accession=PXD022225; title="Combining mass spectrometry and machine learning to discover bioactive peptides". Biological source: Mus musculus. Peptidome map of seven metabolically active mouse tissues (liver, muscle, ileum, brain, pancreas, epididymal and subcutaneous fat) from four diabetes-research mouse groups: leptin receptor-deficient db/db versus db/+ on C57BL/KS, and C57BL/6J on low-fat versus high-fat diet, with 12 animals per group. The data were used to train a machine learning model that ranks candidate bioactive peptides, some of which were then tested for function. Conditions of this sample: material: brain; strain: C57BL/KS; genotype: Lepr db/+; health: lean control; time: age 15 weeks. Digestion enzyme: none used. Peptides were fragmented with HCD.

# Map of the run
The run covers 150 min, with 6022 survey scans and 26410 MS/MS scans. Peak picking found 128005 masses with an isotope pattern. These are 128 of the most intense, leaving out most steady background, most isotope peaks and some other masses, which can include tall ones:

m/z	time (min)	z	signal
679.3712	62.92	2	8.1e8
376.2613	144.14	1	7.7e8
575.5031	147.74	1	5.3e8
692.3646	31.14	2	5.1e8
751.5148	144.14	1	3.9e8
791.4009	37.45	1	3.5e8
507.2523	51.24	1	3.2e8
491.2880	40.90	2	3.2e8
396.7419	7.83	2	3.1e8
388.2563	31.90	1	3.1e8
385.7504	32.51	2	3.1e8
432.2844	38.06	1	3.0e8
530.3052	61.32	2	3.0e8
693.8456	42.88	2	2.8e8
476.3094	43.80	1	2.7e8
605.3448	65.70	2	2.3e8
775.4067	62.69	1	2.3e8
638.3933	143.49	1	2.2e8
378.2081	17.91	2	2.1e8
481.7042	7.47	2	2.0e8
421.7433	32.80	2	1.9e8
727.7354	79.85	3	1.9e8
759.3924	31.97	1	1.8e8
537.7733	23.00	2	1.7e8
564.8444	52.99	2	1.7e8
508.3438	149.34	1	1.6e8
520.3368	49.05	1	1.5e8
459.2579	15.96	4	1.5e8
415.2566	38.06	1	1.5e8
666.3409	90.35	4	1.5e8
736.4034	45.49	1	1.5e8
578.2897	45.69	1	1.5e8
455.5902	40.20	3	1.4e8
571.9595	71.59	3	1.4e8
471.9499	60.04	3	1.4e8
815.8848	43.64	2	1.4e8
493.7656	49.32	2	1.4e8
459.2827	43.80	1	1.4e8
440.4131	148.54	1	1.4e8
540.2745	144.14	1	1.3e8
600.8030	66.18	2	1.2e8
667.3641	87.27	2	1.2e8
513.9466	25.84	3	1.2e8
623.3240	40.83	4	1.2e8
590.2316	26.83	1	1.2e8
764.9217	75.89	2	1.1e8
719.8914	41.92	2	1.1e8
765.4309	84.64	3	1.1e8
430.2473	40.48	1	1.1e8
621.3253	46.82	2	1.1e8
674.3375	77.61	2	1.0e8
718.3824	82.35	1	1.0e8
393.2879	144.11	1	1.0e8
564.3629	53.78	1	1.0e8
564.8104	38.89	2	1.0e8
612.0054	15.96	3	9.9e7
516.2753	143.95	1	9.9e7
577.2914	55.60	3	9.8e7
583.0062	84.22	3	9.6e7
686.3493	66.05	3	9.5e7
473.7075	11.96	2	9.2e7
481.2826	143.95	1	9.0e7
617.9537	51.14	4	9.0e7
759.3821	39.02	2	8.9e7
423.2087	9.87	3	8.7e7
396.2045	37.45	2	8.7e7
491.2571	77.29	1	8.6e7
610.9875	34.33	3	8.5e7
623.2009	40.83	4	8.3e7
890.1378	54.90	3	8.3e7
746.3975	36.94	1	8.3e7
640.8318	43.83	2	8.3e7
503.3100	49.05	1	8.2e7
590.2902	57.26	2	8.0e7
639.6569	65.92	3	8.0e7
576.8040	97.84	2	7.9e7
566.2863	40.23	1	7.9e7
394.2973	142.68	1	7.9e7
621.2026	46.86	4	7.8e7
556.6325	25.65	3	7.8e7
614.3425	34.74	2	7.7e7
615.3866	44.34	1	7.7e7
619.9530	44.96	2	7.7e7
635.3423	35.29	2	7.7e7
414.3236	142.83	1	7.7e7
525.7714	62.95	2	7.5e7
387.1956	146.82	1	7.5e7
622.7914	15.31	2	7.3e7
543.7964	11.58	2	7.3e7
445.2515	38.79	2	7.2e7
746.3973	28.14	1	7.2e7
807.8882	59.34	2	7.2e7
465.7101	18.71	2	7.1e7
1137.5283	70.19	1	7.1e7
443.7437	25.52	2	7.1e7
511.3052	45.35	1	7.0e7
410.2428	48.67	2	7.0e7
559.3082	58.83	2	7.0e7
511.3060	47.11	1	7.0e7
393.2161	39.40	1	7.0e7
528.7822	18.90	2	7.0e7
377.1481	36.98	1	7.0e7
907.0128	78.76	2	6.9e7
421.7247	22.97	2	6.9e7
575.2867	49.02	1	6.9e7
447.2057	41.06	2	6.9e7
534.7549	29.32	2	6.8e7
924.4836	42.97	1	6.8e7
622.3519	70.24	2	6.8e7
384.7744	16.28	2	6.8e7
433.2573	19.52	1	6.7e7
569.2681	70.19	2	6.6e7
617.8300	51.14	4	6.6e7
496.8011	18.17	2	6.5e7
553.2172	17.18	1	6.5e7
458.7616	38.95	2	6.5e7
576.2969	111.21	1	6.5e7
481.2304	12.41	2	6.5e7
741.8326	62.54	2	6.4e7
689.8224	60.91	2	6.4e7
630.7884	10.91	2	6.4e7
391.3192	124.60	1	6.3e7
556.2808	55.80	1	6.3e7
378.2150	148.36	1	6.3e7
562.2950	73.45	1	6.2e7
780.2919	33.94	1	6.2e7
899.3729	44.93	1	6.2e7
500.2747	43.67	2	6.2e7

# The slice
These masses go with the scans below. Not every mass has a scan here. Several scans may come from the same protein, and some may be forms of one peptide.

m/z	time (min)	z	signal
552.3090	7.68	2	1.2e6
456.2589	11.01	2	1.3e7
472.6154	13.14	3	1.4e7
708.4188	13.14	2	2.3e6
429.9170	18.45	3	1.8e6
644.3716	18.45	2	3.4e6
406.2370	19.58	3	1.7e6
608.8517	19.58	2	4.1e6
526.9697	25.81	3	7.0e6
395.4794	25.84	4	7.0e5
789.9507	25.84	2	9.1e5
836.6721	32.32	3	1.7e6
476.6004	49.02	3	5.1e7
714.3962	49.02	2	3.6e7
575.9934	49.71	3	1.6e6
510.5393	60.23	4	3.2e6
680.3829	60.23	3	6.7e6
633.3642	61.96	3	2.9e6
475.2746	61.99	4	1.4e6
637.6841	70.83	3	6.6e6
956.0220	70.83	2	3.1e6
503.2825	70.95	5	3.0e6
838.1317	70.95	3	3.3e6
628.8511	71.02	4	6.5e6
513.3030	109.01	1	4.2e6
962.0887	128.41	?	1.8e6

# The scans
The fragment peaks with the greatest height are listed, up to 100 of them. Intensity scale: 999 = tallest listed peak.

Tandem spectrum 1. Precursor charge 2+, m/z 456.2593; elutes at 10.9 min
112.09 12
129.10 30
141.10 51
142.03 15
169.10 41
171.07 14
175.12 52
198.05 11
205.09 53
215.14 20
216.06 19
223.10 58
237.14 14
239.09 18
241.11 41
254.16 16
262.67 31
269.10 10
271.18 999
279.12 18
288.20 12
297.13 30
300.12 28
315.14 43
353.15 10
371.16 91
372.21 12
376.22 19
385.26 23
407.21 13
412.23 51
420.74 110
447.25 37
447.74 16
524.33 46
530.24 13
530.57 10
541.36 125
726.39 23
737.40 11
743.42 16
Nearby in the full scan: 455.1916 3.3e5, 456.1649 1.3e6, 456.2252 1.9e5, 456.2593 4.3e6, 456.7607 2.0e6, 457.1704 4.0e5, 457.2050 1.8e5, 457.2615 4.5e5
Call: APSDPRLR, very strong
Identified fragments:
175.12,y1
288.20,y2
541.36,y4
271.18,y4++
743.42,y6
372.21,y6++
420.74,y7++
169.10,b2
371.16,b4
737.40,b7
524.33,y4-NH3
262.67,y4-NH3++
726.39,y6-NH3
412.23,y7-NH3++
353.15,b4-H2O
141.10,a2
447.25,parent-H2O++
447.74,parent-NH3++
254.16,PR internal
300.12,PSD internal
112.09,imm(R-NH3)

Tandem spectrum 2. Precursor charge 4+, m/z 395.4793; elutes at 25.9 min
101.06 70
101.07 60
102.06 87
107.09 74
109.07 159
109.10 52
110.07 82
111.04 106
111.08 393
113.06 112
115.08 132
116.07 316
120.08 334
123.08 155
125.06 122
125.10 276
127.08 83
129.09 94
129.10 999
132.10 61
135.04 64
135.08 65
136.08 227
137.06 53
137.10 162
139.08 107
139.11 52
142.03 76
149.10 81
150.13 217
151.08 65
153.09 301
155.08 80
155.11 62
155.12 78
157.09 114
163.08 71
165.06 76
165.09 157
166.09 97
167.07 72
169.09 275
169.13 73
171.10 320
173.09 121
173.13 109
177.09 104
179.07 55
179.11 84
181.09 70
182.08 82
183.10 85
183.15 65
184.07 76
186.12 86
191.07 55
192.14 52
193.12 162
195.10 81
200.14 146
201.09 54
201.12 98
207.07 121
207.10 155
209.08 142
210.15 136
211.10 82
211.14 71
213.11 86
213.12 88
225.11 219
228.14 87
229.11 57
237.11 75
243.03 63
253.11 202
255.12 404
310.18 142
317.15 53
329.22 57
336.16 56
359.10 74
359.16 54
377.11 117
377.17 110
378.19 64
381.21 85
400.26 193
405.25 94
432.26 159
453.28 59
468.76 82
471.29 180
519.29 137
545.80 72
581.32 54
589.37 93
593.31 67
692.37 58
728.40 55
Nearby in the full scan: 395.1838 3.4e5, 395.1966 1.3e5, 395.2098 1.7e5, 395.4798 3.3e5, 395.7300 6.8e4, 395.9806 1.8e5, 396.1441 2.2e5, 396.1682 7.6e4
Call: KSLAAATGKQELAKY, strong
Identified fragments:
182.08,y1
310.18,y2
381.21,y3
468.76,y8++
519.29,y9++
329.22,b3
400.26,b4
471.29,b5
545.80,y10-H2O++
581.32,y11-H2O++
453.28,b5-H2O
101.07,imm(Q)
102.06,imm(E)
136.08,imm(Y)

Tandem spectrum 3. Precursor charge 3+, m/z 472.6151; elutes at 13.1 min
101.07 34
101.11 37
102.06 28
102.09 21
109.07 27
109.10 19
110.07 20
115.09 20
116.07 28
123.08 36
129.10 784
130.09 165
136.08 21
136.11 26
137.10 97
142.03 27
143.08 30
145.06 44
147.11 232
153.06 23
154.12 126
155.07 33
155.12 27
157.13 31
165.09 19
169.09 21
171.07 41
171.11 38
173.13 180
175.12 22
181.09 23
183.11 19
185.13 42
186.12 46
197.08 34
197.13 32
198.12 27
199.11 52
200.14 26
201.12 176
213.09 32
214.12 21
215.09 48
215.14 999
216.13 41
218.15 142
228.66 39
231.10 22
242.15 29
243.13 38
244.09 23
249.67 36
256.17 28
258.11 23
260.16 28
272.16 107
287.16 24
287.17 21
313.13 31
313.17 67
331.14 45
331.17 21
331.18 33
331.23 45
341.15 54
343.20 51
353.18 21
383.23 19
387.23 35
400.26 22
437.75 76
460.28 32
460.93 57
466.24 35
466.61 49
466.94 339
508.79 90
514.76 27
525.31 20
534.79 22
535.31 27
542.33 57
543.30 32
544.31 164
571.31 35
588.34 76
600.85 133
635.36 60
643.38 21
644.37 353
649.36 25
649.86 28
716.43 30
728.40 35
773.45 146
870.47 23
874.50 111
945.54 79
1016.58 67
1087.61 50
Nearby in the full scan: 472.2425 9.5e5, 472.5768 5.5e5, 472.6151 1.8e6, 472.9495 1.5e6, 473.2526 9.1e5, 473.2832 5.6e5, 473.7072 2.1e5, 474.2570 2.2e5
Against scan 2, the neutral mass is about 163.06 Da lighter. Recurring here: scan 2's b4. Shifted by that mass, divided by the ion's charge: scan 2's y2 to 147.11 (y1 here), y3 to 218.15 (y2 here), y8++ to 387.23 (y7++ here), y9++ to 437.75 (y8++ here).
Call: KSLAAATGKQELAK, very strong
Identified fragments:
147.11,y1
218.15,y2
331.23,y3
460.28,y4
588.34,y5
716.43,y6
773.45,y7
387.23,y7++
874.50,y8
437.75,y8++
945.54,y9
1016.58,y10
508.79,y10++
1087.61,y11
544.31,y11++
600.85,y12++
644.37,y13++
216.13,b2
400.26,b4
542.33,b6
643.38,b7
543.30,b11++
635.36,b13++
129.10,y1-H2O
130.09,y1-NH3
200.14,y2-H2O
201.12,y2-NH3
571.31,y5-NH3
535.31,y11-H2O++
198.12,b2-H2O
199.11,b2-NH3
383.23,b4-NH3
525.31,b6-NH3
534.79,b11-NH3++
101.11,a1
466.61,parent-H2O+++
466.94,parent-NH3+++
115.09,AA-CO internal
143.08,AA internal
157.13,LA-CO internal
185.13,LA internal
186.12,GK internal
214.12,AAA internal
215.14,EL-CO internal
243.13,EL internal
256.17,LAA internal
258.11,QE internal
272.16,SLA internal
287.17,TGK internal
343.20,SLAA internal
101.07,imm(Q)
102.06,imm(E)

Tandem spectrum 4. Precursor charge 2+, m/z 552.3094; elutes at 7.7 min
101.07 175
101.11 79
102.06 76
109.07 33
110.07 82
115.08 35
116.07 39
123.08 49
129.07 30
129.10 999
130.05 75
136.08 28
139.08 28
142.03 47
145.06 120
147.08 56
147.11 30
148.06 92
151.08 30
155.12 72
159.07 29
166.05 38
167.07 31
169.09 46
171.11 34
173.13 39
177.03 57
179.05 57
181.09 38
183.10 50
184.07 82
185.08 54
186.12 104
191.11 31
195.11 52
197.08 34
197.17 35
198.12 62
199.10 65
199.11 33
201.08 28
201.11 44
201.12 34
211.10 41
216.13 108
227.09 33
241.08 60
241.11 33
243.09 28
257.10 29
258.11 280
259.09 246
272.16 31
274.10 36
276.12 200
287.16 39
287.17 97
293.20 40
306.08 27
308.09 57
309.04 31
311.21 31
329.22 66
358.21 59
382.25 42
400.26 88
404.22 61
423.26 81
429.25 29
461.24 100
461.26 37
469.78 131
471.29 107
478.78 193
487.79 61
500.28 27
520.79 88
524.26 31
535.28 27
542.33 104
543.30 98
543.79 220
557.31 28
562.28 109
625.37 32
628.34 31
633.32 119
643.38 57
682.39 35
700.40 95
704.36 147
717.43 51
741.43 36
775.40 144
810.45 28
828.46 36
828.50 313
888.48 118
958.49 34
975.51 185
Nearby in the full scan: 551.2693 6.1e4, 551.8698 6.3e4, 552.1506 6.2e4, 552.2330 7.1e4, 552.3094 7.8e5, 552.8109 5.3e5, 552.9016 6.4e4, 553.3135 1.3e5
Compared with scan 3, this peptide measures about 312.22 Da lighter. Shared peaks include that scan's b2, b4, b6 and b7. Shifted by that mass: that scan's y4 to 148.06 (y1 here), y5 to 276.12 (y2 here), y6 to 404.22 (y3 here), y7 to 461.24 (y4 here), y8 to 562.28 (y5 here).
Call: KSLAAATGKQE, very strong
Identified fragments:
148.06,y1
276.12,y2
404.22,y3
461.24,y4
562.28,y5
633.32,y6
704.36,y7
775.40,y8
888.48,y9
975.51,y10
216.13,b2
329.22,b3
400.26,b4
471.29,b5
542.33,b6
643.38,b7
700.40,b8
828.50,b9
478.78,b10++
130.05,y1-H2O
258.11,y2-H2O
259.09,y2-NH3
958.49,y10-NH3
198.12,b2-H2O
199.11,b2-NH3
311.21,b3-H2O
382.25,b4-H2O
625.37,b7-H2O
682.39,b8-H2O
469.78,b10-H2O++
101.11,a1
543.30,parent-H2O++
543.79,parent-NH3++
173.13,SL-CO internal
186.12,GK internal
201.12,SL internal
272.16,SLA internal
287.17,TGK internal
358.21,ATGK internal
101.07,imm(Q)
102.06,imm(E)

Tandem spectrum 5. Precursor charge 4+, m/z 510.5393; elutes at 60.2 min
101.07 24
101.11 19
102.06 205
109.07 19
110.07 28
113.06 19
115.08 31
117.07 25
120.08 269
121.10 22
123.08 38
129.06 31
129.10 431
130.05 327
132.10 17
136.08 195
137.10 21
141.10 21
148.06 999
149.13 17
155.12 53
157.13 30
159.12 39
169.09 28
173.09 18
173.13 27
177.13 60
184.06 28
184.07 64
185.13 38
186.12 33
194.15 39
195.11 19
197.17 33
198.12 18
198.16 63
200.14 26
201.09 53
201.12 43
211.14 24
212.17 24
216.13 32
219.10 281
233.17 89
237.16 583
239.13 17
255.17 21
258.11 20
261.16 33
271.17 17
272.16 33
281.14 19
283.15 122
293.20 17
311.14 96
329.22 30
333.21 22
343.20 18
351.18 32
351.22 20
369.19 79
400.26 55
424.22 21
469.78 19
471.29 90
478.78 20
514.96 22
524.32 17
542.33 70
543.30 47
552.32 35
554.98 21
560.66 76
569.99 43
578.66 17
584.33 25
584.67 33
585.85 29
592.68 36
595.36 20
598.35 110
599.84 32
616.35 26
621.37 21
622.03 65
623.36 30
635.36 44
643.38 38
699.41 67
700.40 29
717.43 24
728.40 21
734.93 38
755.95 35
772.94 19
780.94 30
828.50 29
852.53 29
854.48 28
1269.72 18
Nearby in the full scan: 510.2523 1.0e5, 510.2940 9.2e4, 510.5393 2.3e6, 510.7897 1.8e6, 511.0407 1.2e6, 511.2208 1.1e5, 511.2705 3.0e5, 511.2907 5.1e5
Compared with scan 2, this peptide measures about 460.24 Da heavier. Shared peaks include that scan's b3, b4 and b5.
Call: KSLAAATGKQELAKYFLAE, very strong
Identified fragments:
148.06,y1
219.10,y2
216.13,b2
329.22,b3
400.26,b4
471.29,b5
542.33,b6
643.38,b7
700.40,b8
828.50,b9
478.78,b10++
543.30,b11++
599.84,b12++
1269.72,b13
635.36,b13++
699.41,b14++
780.94,b15++
854.48,b16++
569.99,b16+++
130.05,y1-H2O
201.09,y2-H2O
198.12,b2-H2O
524.32,b6-H2O
469.78,b10-H2O++
101.11,a1
157.13,LA-CO internal
173.09,AT internal
173.13,SL-CO internal
185.13,LA internal
186.12,GK internal
200.14,AK internal
201.12,SL internal
233.17,FL-CO internal
258.11,QE internal
261.16,FL internal
272.16,SLA internal
283.15,YF-CO internal
311.14,YF internal
343.20,SLAA internal
424.22,YFL internal
552.32,KYFL internal
101.07,imm(Q)
102.06,imm(E)
120.08,imm(F)
136.08,imm(Y)

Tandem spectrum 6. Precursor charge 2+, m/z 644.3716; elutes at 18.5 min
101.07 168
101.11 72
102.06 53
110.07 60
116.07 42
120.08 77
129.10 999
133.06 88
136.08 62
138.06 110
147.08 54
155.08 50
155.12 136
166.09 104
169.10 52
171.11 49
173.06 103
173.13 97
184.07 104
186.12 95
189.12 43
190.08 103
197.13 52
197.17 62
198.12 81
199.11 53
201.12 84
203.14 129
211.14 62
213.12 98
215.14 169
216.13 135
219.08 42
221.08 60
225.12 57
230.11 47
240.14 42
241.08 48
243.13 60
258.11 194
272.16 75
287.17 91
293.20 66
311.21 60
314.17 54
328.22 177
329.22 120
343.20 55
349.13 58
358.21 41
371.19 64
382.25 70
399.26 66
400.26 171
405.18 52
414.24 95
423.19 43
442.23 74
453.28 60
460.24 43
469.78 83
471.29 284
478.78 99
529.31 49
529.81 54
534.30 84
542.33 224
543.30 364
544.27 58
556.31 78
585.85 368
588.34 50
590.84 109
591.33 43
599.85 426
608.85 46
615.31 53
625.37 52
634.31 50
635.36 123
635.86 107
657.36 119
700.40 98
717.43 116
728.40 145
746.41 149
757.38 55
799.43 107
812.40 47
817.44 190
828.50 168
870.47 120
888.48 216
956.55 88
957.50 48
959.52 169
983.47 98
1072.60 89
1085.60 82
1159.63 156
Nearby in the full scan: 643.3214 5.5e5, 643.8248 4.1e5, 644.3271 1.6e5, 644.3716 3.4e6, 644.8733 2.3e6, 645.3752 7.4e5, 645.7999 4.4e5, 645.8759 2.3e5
Relative to scan 3, this peptide measures about 128.09 Da lighter. Recurring here: scan 3's b2, b4, b6 and b11++. Moved by the same mass: scan 3's y3 to 203.14 (y2 here), y5 to 460.24 (y4 here), y6 to 588.34 (y5 here), y8 to 746.41 (y7 here), y9 to 817.44 (y8 here).
Call: KSLAAATGKQELA, very strong
Identified fragments:
203.14,y2
460.24,y4
588.34,y5
746.41,y7
817.44,y8
888.48,y9
959.52,y10
1072.60,y11
1159.63,y12
216.13,b2
329.22,b3
400.26,b4
471.29,b5
542.33,b6
700.40,b8
828.50,b9
956.55,b10
478.78,b10++
1085.60,b11
543.30,b11++
599.85,b12++
314.17,y3-H2O
442.23,y4-H2O
728.40,y7-H2O
799.43,y8-H2O
870.47,y9-H2O
198.12,b2-H2O
199.11,b2-NH3
311.21,b3-H2O
382.25,b4-H2O
453.28,b5-H2O
625.37,b7-H2O
469.78,b10-H2O++
534.30,b11-H2O++
590.84,b12-H2O++
591.33,b12-NH3++
101.11,a1
635.36,parent-H2O++
635.86,parent-NH3++
173.13,SL-CO internal
186.12,GK internal
201.12,SL internal
215.14,EL-CO internal
225.12,EL-H2O internal
230.11,ATG internal
243.13,EL internal
258.11,QE internal
272.16,SLA internal
287.17,TGK internal
343.20,SLAA internal
358.21,ATGK internal
371.19,QEL internal
101.07,imm(Q)
102.06,imm(E)

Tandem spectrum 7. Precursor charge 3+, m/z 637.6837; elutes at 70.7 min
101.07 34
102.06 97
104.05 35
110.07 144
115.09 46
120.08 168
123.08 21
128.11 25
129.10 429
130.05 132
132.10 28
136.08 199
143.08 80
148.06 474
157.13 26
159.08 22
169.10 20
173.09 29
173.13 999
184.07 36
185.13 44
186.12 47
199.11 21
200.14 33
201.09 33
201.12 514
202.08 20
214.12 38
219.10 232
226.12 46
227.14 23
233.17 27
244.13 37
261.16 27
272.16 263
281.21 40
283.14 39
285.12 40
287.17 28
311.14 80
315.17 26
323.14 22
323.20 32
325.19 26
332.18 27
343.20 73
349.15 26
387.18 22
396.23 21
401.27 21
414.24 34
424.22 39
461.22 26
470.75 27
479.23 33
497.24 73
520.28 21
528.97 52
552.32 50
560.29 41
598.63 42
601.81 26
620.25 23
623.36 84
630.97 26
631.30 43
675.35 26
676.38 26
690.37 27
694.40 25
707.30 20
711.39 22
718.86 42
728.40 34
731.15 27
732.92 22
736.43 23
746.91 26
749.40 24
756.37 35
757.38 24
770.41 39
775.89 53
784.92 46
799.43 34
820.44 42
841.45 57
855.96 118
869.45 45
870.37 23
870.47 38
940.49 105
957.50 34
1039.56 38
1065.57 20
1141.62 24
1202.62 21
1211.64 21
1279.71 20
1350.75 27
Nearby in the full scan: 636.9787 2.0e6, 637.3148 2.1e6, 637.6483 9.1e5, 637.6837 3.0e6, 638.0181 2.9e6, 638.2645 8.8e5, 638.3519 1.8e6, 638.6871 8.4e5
Compared with scan 5, the neutral mass is about 128.10 Da lighter. Shared peaks include scan 5's y1 and y2. Moved by the same mass: scan 5's b3 to 201.12 (b2 here), b4 to 272.16 (b3 here), b5 to 343.20 (b4 here), b6 to 414.24 (b5 here), b13 to 1141.62 (b12 here).
Call: SLAAATGKQELAKYFLAE, very strong
Identified fragments:
148.06,y1
219.10,y2
332.18,y3
770.41,y6
841.45,y7
1211.64,y10
749.40,y13++
784.92,y14++
820.44,y15++
855.96,y16++
201.12,b2
272.16,b3
343.20,b4
414.24,b5
957.50,b10
1141.62,b12
130.05,y1-H2O
201.09,y2-H2O
1065.57,y9-H2O
690.37,y12-NH3++
325.19,b4-H2O
396.23,b5-H2O
173.13,a2
115.09,AA-CO internal
143.08,AA internal
157.13,LA-CO internal
159.08,TG internal
173.09,AT internal
185.13,LA internal
186.12,GK internal
200.14,AK internal
214.12,AAA internal
226.12,AAT-H2O internal
233.17,FL-CO internal
244.13,AAT internal
261.16,FL internal
283.14,YF-CO internal
287.17,TGK internal
311.14,YF internal
315.17,AAAT internal
424.22,YFL internal
552.32,KYFL internal
101.07,imm(Q)
102.06,imm(E)
120.08,imm(F)
136.08,imm(Y)
Probable second peptide in the scan: DDKNSFYVALERVSHE (3+), giving y2 285.12, b6 707.30, y6 756.37, y7 869.45, b7 870.37, y8 940.49, y9 1039.56, y10 1202.62

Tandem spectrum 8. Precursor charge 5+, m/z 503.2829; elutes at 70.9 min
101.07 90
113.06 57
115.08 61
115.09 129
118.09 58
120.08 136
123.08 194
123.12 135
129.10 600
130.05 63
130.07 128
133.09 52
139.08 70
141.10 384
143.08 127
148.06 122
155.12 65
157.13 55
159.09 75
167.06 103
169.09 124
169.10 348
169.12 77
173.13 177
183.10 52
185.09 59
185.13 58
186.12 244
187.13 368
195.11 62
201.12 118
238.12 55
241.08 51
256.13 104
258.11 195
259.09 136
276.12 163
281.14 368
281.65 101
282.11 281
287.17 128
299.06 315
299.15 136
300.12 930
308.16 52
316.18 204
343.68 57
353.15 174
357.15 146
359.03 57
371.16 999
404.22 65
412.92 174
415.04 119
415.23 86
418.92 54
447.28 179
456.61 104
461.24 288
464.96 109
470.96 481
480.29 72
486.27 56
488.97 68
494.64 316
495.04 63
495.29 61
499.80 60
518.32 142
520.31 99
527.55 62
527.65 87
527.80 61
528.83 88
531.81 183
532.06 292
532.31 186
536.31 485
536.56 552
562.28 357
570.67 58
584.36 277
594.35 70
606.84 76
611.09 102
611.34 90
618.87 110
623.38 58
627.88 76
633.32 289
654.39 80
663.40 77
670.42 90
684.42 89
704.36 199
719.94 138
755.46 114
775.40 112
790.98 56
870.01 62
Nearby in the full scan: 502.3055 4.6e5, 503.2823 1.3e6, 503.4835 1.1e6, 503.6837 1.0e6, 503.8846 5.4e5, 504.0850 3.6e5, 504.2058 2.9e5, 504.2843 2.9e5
Relative to scan 4, the neutral mass is about 1408.77 Da heavier. Recurring here: that scan's y1, y2, y3, y4, y5, y6, y7 and y8.
Call: APSDPRLRQFLQKSLAAATGKQE, very strong
Identified fragments:
148.06,y1
276.12,y2
404.22,y3
461.24,y4
562.28,y5
281.65,y5++
633.32,y6
704.36,y7
775.40,y8
169.10,b2
256.13,b3
371.16,b4
130.05,y1-H2O
258.11,y2-H2O
259.09,y2-NH3
308.16,y6-H2O++
343.68,y7-H2O++
238.12,b3-H2O
353.15,b4-H2O
141.10,a2
282.11,PSD-H2O internal
287.17,TGK internal
300.12,PSD internal
415.23,TGKQ internal
101.07,imm(Q)
120.08,imm(F)

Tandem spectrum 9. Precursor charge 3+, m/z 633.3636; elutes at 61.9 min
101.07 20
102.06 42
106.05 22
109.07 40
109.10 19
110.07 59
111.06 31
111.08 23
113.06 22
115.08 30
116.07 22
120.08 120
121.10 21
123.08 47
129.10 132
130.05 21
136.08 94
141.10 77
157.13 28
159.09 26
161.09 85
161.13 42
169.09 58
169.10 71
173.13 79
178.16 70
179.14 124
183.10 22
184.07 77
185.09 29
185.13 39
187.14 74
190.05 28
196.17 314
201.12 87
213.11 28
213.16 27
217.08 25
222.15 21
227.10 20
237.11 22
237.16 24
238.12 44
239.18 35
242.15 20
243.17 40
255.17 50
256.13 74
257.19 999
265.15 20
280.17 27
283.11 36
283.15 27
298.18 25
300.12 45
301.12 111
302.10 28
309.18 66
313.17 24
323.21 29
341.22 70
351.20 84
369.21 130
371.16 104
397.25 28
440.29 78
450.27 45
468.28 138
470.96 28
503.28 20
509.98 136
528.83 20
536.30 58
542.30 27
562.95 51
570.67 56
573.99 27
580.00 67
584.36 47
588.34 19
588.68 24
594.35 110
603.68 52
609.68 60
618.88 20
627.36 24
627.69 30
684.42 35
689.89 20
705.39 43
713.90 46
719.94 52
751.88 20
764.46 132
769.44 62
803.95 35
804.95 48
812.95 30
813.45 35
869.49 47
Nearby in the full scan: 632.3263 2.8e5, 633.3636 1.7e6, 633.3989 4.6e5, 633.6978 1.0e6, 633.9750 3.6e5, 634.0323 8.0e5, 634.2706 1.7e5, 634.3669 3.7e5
Against scan 8, this peptide measures about 614.31 Da lighter. The peaks in common include scan 8's b2, b3 and b4. Shifted by that mass: that scan's y8 to 161.09 (y2 here).
Call: APSDPRLRQFLQKSLAA, very strong
Identified fragments:
161.09,y2
309.18,y6++
764.46,y13++
609.68,y16+++
169.10,b2
256.13,b3
371.16,b4
705.39,b12++
769.44,b13++
812.95,b14++
869.49,b15++
238.12,b3-H2O
803.95,b14-H2O++
141.10,a2
627.36,parent-H2O+++
627.69,parent-NH3+++
101.07,imm(Q)
120.08,imm(F)
813.45,b14++ isotope

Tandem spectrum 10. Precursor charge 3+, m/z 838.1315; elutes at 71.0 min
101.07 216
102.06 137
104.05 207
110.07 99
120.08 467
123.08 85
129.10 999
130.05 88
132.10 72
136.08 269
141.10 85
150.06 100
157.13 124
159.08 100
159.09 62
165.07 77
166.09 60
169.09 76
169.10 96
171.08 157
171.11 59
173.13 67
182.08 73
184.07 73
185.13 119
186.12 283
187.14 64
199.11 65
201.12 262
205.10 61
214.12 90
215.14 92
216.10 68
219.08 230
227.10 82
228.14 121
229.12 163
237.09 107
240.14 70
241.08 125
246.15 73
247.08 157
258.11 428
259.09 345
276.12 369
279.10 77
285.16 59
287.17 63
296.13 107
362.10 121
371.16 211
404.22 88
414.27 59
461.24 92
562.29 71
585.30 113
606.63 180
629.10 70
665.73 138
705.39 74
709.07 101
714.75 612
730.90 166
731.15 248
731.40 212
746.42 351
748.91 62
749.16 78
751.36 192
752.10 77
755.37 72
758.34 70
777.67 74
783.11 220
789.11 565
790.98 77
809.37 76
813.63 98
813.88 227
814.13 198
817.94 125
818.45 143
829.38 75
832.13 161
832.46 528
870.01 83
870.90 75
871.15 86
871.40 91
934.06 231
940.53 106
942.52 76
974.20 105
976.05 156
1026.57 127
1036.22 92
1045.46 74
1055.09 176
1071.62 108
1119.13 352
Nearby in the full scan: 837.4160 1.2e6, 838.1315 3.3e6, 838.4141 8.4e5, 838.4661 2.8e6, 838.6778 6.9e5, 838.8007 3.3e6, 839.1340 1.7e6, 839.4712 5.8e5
The same neutral mass as scan 8, in a different charge state and at about the same time. Recurring here: that scan's b2, b4, y2, y3, y4 and y5.
Call: APSDPRLRQFLQKSLAAATGKQE, strong
Identified fragments:
276.12,y2
404.22,y3
461.24,y4
562.29,y5
1071.62,y19++
169.10,b2
371.16,b4
705.39,b12++
940.53,b17++
976.05,b18++
1026.57,b19++
1055.09,b20++
1119.13,b21++
130.05,y1-H2O
258.11,y2-H2O
259.09,y2-NH3
141.10,a2
228.14,a3
832.13,parent-H2O+++
832.46,parent-NH3+++
214.12,AAA internal
287.17,TGK internal
101.07,imm(Q)
102.06,imm(E)
120.08,imm(F)

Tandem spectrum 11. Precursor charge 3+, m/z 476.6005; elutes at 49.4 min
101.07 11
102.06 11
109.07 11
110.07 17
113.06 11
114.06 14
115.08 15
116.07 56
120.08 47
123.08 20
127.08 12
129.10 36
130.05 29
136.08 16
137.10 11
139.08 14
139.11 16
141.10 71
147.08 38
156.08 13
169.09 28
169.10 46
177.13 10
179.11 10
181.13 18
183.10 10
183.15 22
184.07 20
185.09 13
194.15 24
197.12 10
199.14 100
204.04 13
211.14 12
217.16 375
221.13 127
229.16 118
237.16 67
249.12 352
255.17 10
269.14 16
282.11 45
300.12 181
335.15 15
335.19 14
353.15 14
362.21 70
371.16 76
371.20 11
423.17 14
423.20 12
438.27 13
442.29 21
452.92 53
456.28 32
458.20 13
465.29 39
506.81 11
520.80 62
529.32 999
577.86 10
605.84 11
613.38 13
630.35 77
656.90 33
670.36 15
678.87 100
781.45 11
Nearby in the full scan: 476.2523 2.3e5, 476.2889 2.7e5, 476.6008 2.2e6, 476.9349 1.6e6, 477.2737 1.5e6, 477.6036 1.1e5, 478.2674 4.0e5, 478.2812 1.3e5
Compared with scan 9, this peptide measures about 470.29 Da lighter. Recurring here: scan 9's b2 and b4. Moved by the same mass, divided by the ion's charge: that scan's y13++ to 529.32 (y8++ here), y16+++ to 452.92 (y11+++ here).
Call: APSDPRLRQFLQ, strong
Identified fragments:
147.08,y1
529.32,y8++
630.35,y10++
678.87,y11++
452.92,y11+++
169.10,b2
371.16,b4
130.05,y1-NH3
520.80,y8-NH3++
670.36,y11-NH3++
353.15,b4-H2O
141.10,a2
185.09,PS internal
282.11,PSD-H2O internal
300.12,PSD internal
101.07,imm(Q)
120.08,imm(F)

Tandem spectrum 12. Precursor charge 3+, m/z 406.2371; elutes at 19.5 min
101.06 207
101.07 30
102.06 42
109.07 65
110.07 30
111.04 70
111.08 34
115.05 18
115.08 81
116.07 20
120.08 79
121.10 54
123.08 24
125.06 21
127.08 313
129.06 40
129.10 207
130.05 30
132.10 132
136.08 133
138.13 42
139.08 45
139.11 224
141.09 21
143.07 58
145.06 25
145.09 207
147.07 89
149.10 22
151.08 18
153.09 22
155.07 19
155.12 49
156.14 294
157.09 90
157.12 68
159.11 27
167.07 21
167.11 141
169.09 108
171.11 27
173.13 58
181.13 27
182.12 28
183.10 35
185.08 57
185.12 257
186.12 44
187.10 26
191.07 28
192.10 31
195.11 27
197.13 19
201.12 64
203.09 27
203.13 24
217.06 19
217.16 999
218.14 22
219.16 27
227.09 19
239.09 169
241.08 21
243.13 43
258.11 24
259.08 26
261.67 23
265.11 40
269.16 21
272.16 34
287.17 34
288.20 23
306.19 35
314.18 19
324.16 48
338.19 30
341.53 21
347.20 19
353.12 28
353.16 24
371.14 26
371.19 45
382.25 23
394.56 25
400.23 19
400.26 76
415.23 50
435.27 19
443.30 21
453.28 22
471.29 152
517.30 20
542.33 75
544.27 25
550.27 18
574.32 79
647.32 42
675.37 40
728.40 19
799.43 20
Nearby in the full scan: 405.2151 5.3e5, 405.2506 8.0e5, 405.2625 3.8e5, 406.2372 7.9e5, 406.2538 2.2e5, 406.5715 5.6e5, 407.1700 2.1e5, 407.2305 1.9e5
Against scan 6, this peptide measures about 71.04 Da lighter. The peaks in common include that scan's b4, b5 and b6. Moved by the same mass: scan 6's y2 to 132.10 (y1 here), y5 to 517.30 (y4 here), y7 to 675.37 (y6 here).
Call: KSLAAATGKQEL, strong
Identified fragments:
132.10,y1
517.30,y4
574.32,y5
675.37,y6
338.19,y6++
400.26,b4
471.29,b5
542.33,b6
243.13,y2-H2O
371.19,y3-H2O
728.40,y7-H2O
799.43,y8-H2O
382.25,b4-H2O
453.28,b5-H2O
443.30,a5
400.23,parent-H2O+++
101.07,imm(Q)
102.06,imm(E)

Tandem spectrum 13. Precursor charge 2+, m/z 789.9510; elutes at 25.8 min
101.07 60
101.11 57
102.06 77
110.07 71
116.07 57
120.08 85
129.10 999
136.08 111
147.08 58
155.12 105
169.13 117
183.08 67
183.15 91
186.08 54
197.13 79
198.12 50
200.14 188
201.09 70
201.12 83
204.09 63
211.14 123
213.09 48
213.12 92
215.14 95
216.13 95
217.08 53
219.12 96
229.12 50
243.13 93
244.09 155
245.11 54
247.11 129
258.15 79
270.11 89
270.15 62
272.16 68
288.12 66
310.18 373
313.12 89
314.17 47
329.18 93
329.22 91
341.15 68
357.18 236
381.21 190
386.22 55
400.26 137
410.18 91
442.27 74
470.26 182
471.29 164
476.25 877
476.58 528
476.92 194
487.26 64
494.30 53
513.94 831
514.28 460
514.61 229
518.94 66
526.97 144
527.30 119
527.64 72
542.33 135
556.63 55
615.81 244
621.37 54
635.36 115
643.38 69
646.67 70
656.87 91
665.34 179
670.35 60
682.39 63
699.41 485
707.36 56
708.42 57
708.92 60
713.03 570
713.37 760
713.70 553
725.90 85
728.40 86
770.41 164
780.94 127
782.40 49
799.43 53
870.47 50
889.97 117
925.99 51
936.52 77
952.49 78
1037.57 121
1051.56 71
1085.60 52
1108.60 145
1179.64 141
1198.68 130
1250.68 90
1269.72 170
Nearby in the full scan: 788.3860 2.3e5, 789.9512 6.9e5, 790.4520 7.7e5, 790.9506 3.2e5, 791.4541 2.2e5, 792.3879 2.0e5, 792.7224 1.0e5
The same neutral mass as scan 2, in a different charge state and at about the same time. Recurring here: scan 2's b3, b4, b5, y2 and y3.
Call: KSLAAATGKQELAKY, very strong
Identified fragments:
310.18,y2
381.21,y3
494.30,y4
936.52,y8
1037.57,y9
1108.60,y10
1179.64,y11
1250.68,y12
682.39,y13++
725.90,y14++
216.13,b2
329.22,b3
400.26,b4
471.29,b5
542.33,b6
643.38,b7
1085.60,b11
1198.68,b12
1269.72,b13
635.36,b13++
699.41,b14++
198.12,b2-H2O
101.11,a1
780.94,parent-H2O++
272.16,SLA internal
314.17,ELA internal
442.27,ELAK internal
101.07,imm(Q)
102.06,imm(E)
136.08,imm(Y)

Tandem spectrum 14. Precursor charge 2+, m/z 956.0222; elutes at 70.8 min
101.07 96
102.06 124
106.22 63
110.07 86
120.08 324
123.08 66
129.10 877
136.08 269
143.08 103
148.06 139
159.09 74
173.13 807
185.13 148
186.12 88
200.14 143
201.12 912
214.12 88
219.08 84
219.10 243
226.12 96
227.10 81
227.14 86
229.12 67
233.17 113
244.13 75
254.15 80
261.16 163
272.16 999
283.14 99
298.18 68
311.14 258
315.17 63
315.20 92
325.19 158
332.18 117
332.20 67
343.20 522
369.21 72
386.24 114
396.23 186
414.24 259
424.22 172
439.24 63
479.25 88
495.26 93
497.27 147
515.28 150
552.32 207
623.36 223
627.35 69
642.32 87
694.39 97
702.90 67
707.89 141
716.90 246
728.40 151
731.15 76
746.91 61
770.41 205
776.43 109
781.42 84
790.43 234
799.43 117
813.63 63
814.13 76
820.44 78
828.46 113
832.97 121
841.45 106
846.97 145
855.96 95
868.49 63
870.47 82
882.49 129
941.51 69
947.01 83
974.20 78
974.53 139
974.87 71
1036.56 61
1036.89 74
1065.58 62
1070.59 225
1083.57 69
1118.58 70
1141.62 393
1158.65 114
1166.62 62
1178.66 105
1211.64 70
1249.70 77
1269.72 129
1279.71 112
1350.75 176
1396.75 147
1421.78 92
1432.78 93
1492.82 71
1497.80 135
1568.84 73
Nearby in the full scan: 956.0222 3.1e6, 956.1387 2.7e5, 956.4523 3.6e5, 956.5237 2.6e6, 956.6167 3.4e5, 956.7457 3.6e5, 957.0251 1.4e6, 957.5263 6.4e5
The same neutral mass as scan 7, in a different charge state and at about the same time. The peaks in common include scan 7's y1, y2, y3, y6, y7, y10, y15++ and y16++.
Call: SLAAATGKQELAKYFLAE, very strong
Identified fragments:
148.06,y1
219.10,y2
332.18,y3
479.25,y4
642.32,y5
770.41,y6
841.45,y7
1083.57,y9
1211.64,y10
1396.75,y12
1497.80,y13
1568.84,y14
820.44,y15++
855.96,y16++
201.12,b2
272.16,b3
343.20,b4
414.24,b5
515.28,b6
828.46,b9
1070.59,b11
1141.62,b12
1269.72,b13
1432.78,b14
716.90,b14++
790.43,b15++
846.97,b16++
882.49,b17++
254.15,b3-H2O
325.19,b4-H2O
396.23,b5-H2O
497.27,b6-H2O
707.89,b14-H2O++
781.42,b15-H2O++
173.13,a2
315.20,a4
386.24,a5
947.01,parent-H2O++
143.08,AA internal
185.13,LA internal
186.12,GK internal
200.14,AK internal
214.12,AAA internal
226.12,AAT-H2O internal
233.17,FL-CO internal
244.13,AAT internal
261.16,FL internal
283.14,YF-CO internal
311.14,YF internal
315.17,AAAT internal
332.20,FLA internal
424.22,YFL internal
439.24,KYF internal
495.26,YFLA internal
552.32,KYFL internal
101.07,imm(Q)
102.06,imm(E)
120.08,imm(F)
136.08,imm(Y)

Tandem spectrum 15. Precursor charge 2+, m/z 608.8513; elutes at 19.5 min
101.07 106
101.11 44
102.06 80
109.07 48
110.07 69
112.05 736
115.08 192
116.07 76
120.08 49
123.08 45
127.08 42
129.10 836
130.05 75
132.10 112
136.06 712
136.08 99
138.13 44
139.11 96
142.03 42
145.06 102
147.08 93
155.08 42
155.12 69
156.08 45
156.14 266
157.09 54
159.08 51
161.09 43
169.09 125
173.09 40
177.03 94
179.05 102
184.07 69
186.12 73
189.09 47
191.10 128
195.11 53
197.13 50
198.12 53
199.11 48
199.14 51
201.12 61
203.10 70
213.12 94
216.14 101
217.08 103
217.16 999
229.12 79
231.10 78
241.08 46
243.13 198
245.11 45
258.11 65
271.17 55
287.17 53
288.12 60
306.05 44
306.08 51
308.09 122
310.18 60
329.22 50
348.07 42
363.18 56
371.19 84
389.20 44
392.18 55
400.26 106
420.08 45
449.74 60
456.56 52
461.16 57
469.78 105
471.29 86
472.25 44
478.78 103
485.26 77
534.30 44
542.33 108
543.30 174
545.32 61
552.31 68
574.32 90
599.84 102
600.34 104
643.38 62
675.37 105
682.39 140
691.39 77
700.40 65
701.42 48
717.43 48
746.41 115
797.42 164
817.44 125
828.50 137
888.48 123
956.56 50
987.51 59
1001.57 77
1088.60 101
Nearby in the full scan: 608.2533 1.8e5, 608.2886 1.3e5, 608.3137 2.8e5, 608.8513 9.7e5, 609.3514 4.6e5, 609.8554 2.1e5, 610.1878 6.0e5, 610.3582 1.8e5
Same neutral mass as scan 12, in a different charge state and at about the same time. The peaks in common include scan 12's b4, b5, b6, y1, y5 and y6.
Call: KSLAAATGKQEL, very strong
Identified fragments:
132.10,y1
389.20,y3
574.32,y5
675.37,y6
746.41,y7
817.44,y8
888.48,y9
1001.57,y10
1088.60,y11
216.14,b2
329.22,b3
400.26,b4
471.29,b5
542.33,b6
643.38,b7
700.40,b8
828.50,b9
956.56,b10
478.78,b10++
543.30,b11++
243.13,y2-H2O
371.19,y3-H2O
198.12,b2-H2O
199.11,b2-NH3
682.39,b8-H2O
469.78,b10-H2O++
534.30,b11-H2O++
101.11,a1
599.84,parent-H2O++
600.34,parent-NH3++
287.17,TGK internal
101.07,imm(Q)
102.06,imm(E)

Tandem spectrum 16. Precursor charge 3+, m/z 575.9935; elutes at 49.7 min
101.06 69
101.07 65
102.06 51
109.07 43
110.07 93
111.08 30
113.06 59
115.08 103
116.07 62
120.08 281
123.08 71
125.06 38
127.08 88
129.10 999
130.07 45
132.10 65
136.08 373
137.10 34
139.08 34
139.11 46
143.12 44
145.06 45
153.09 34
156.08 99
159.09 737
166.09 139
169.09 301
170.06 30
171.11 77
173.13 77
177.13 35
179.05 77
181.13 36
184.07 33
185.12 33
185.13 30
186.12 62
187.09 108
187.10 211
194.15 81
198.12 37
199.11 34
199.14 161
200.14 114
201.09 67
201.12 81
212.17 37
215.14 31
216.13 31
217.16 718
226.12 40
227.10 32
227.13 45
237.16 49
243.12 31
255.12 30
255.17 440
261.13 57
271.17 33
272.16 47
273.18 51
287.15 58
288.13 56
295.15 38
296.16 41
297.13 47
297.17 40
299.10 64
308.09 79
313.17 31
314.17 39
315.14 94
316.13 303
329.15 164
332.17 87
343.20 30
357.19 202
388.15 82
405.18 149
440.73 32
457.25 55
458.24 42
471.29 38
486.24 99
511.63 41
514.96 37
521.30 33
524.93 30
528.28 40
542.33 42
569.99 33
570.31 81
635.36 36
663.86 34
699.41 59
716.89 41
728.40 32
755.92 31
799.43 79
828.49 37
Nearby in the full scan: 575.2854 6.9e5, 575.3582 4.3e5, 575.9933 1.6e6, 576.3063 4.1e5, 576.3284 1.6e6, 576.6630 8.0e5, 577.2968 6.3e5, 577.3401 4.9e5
Compared with scan 2, this peptide measures about 147.07 Da heavier. Shared peaks include that scan's b5. Shifted by that mass: scan 2's y1 to 329.15 (y2 here), y2 to 457.25 (y3 here), y3 to 528.28 (y4 here).
Call: KSLAAATGKQELAKYF, very strong
Identified fragments:
166.09,y1
329.15,y2
457.25,y3
528.28,y4
663.86,y12++
755.92,y14++
799.43,y15++
216.13,b2
471.29,b5
542.33,b6
828.49,b9
635.36,b13++
699.41,b14++
440.73,y7-H2O++
198.12,b2-H2O
199.11,b2-NH3
569.99,parent-H2O+++
570.31,parent-NH3+++
101.07,imm(Q)
102.06,imm(E)
120.08,imm(F)
136.08,imm(Y)

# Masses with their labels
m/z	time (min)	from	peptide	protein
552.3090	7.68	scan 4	KSLAAATGKQE	Sst
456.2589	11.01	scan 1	APSDPRLR	Sst
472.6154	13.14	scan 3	KSLAAATGKQELAK	Sst
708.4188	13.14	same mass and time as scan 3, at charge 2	KSLAAATGKQELAK	Sst
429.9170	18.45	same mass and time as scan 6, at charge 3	KSLAAATGKQELA	Sst
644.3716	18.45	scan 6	KSLAAATGKQELA	Sst
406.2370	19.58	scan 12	KSLAAATGKQEL	Sst
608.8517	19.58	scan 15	KSLAAATGKQEL	Sst
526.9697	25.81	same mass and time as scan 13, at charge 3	KSLAAATGKQELAKY	Sst
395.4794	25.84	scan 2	KSLAAATGKQELAKY	Sst
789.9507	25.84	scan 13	KSLAAATGKQELAKY	Sst
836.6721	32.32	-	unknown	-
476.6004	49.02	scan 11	APSDPRLRQFLQ	Sst
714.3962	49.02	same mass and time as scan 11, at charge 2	APSDPRLRQFLQ	Sst
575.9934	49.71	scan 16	KSLAAATGKQELAKYF	Sst
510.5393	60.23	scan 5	KSLAAATGKQELAKYFLAE	Sst
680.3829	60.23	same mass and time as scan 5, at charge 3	KSLAAATGKQELAKYFLAE	Sst
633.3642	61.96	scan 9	APSDPRLRQFLQKSLAA	Sst
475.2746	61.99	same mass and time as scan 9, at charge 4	APSDPRLRQFLQKSLAA	Sst
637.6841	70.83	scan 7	SLAAATGKQELAKYFLAE	Sst
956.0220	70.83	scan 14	SLAAATGKQELAKYFLAE	Sst
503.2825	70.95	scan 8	APSDPRLRQFLQKSLAAATGKQE	Sst
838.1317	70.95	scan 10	APSDPRLRQFLQKSLAAATGKQE	Sst
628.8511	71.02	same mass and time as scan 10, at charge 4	APSDPRLRQFLQKSLAAATGKQE	Sst
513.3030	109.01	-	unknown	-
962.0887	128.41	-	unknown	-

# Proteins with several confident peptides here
- Scans 1, 2, 3, 4, 5, 6, 7, 8, 9, 10, 11, 12, 13, 14, 15 and 16: 12 peptides of Somatostatin (Sst, P60041). These scans cover residues 25-55 of its 116 residues.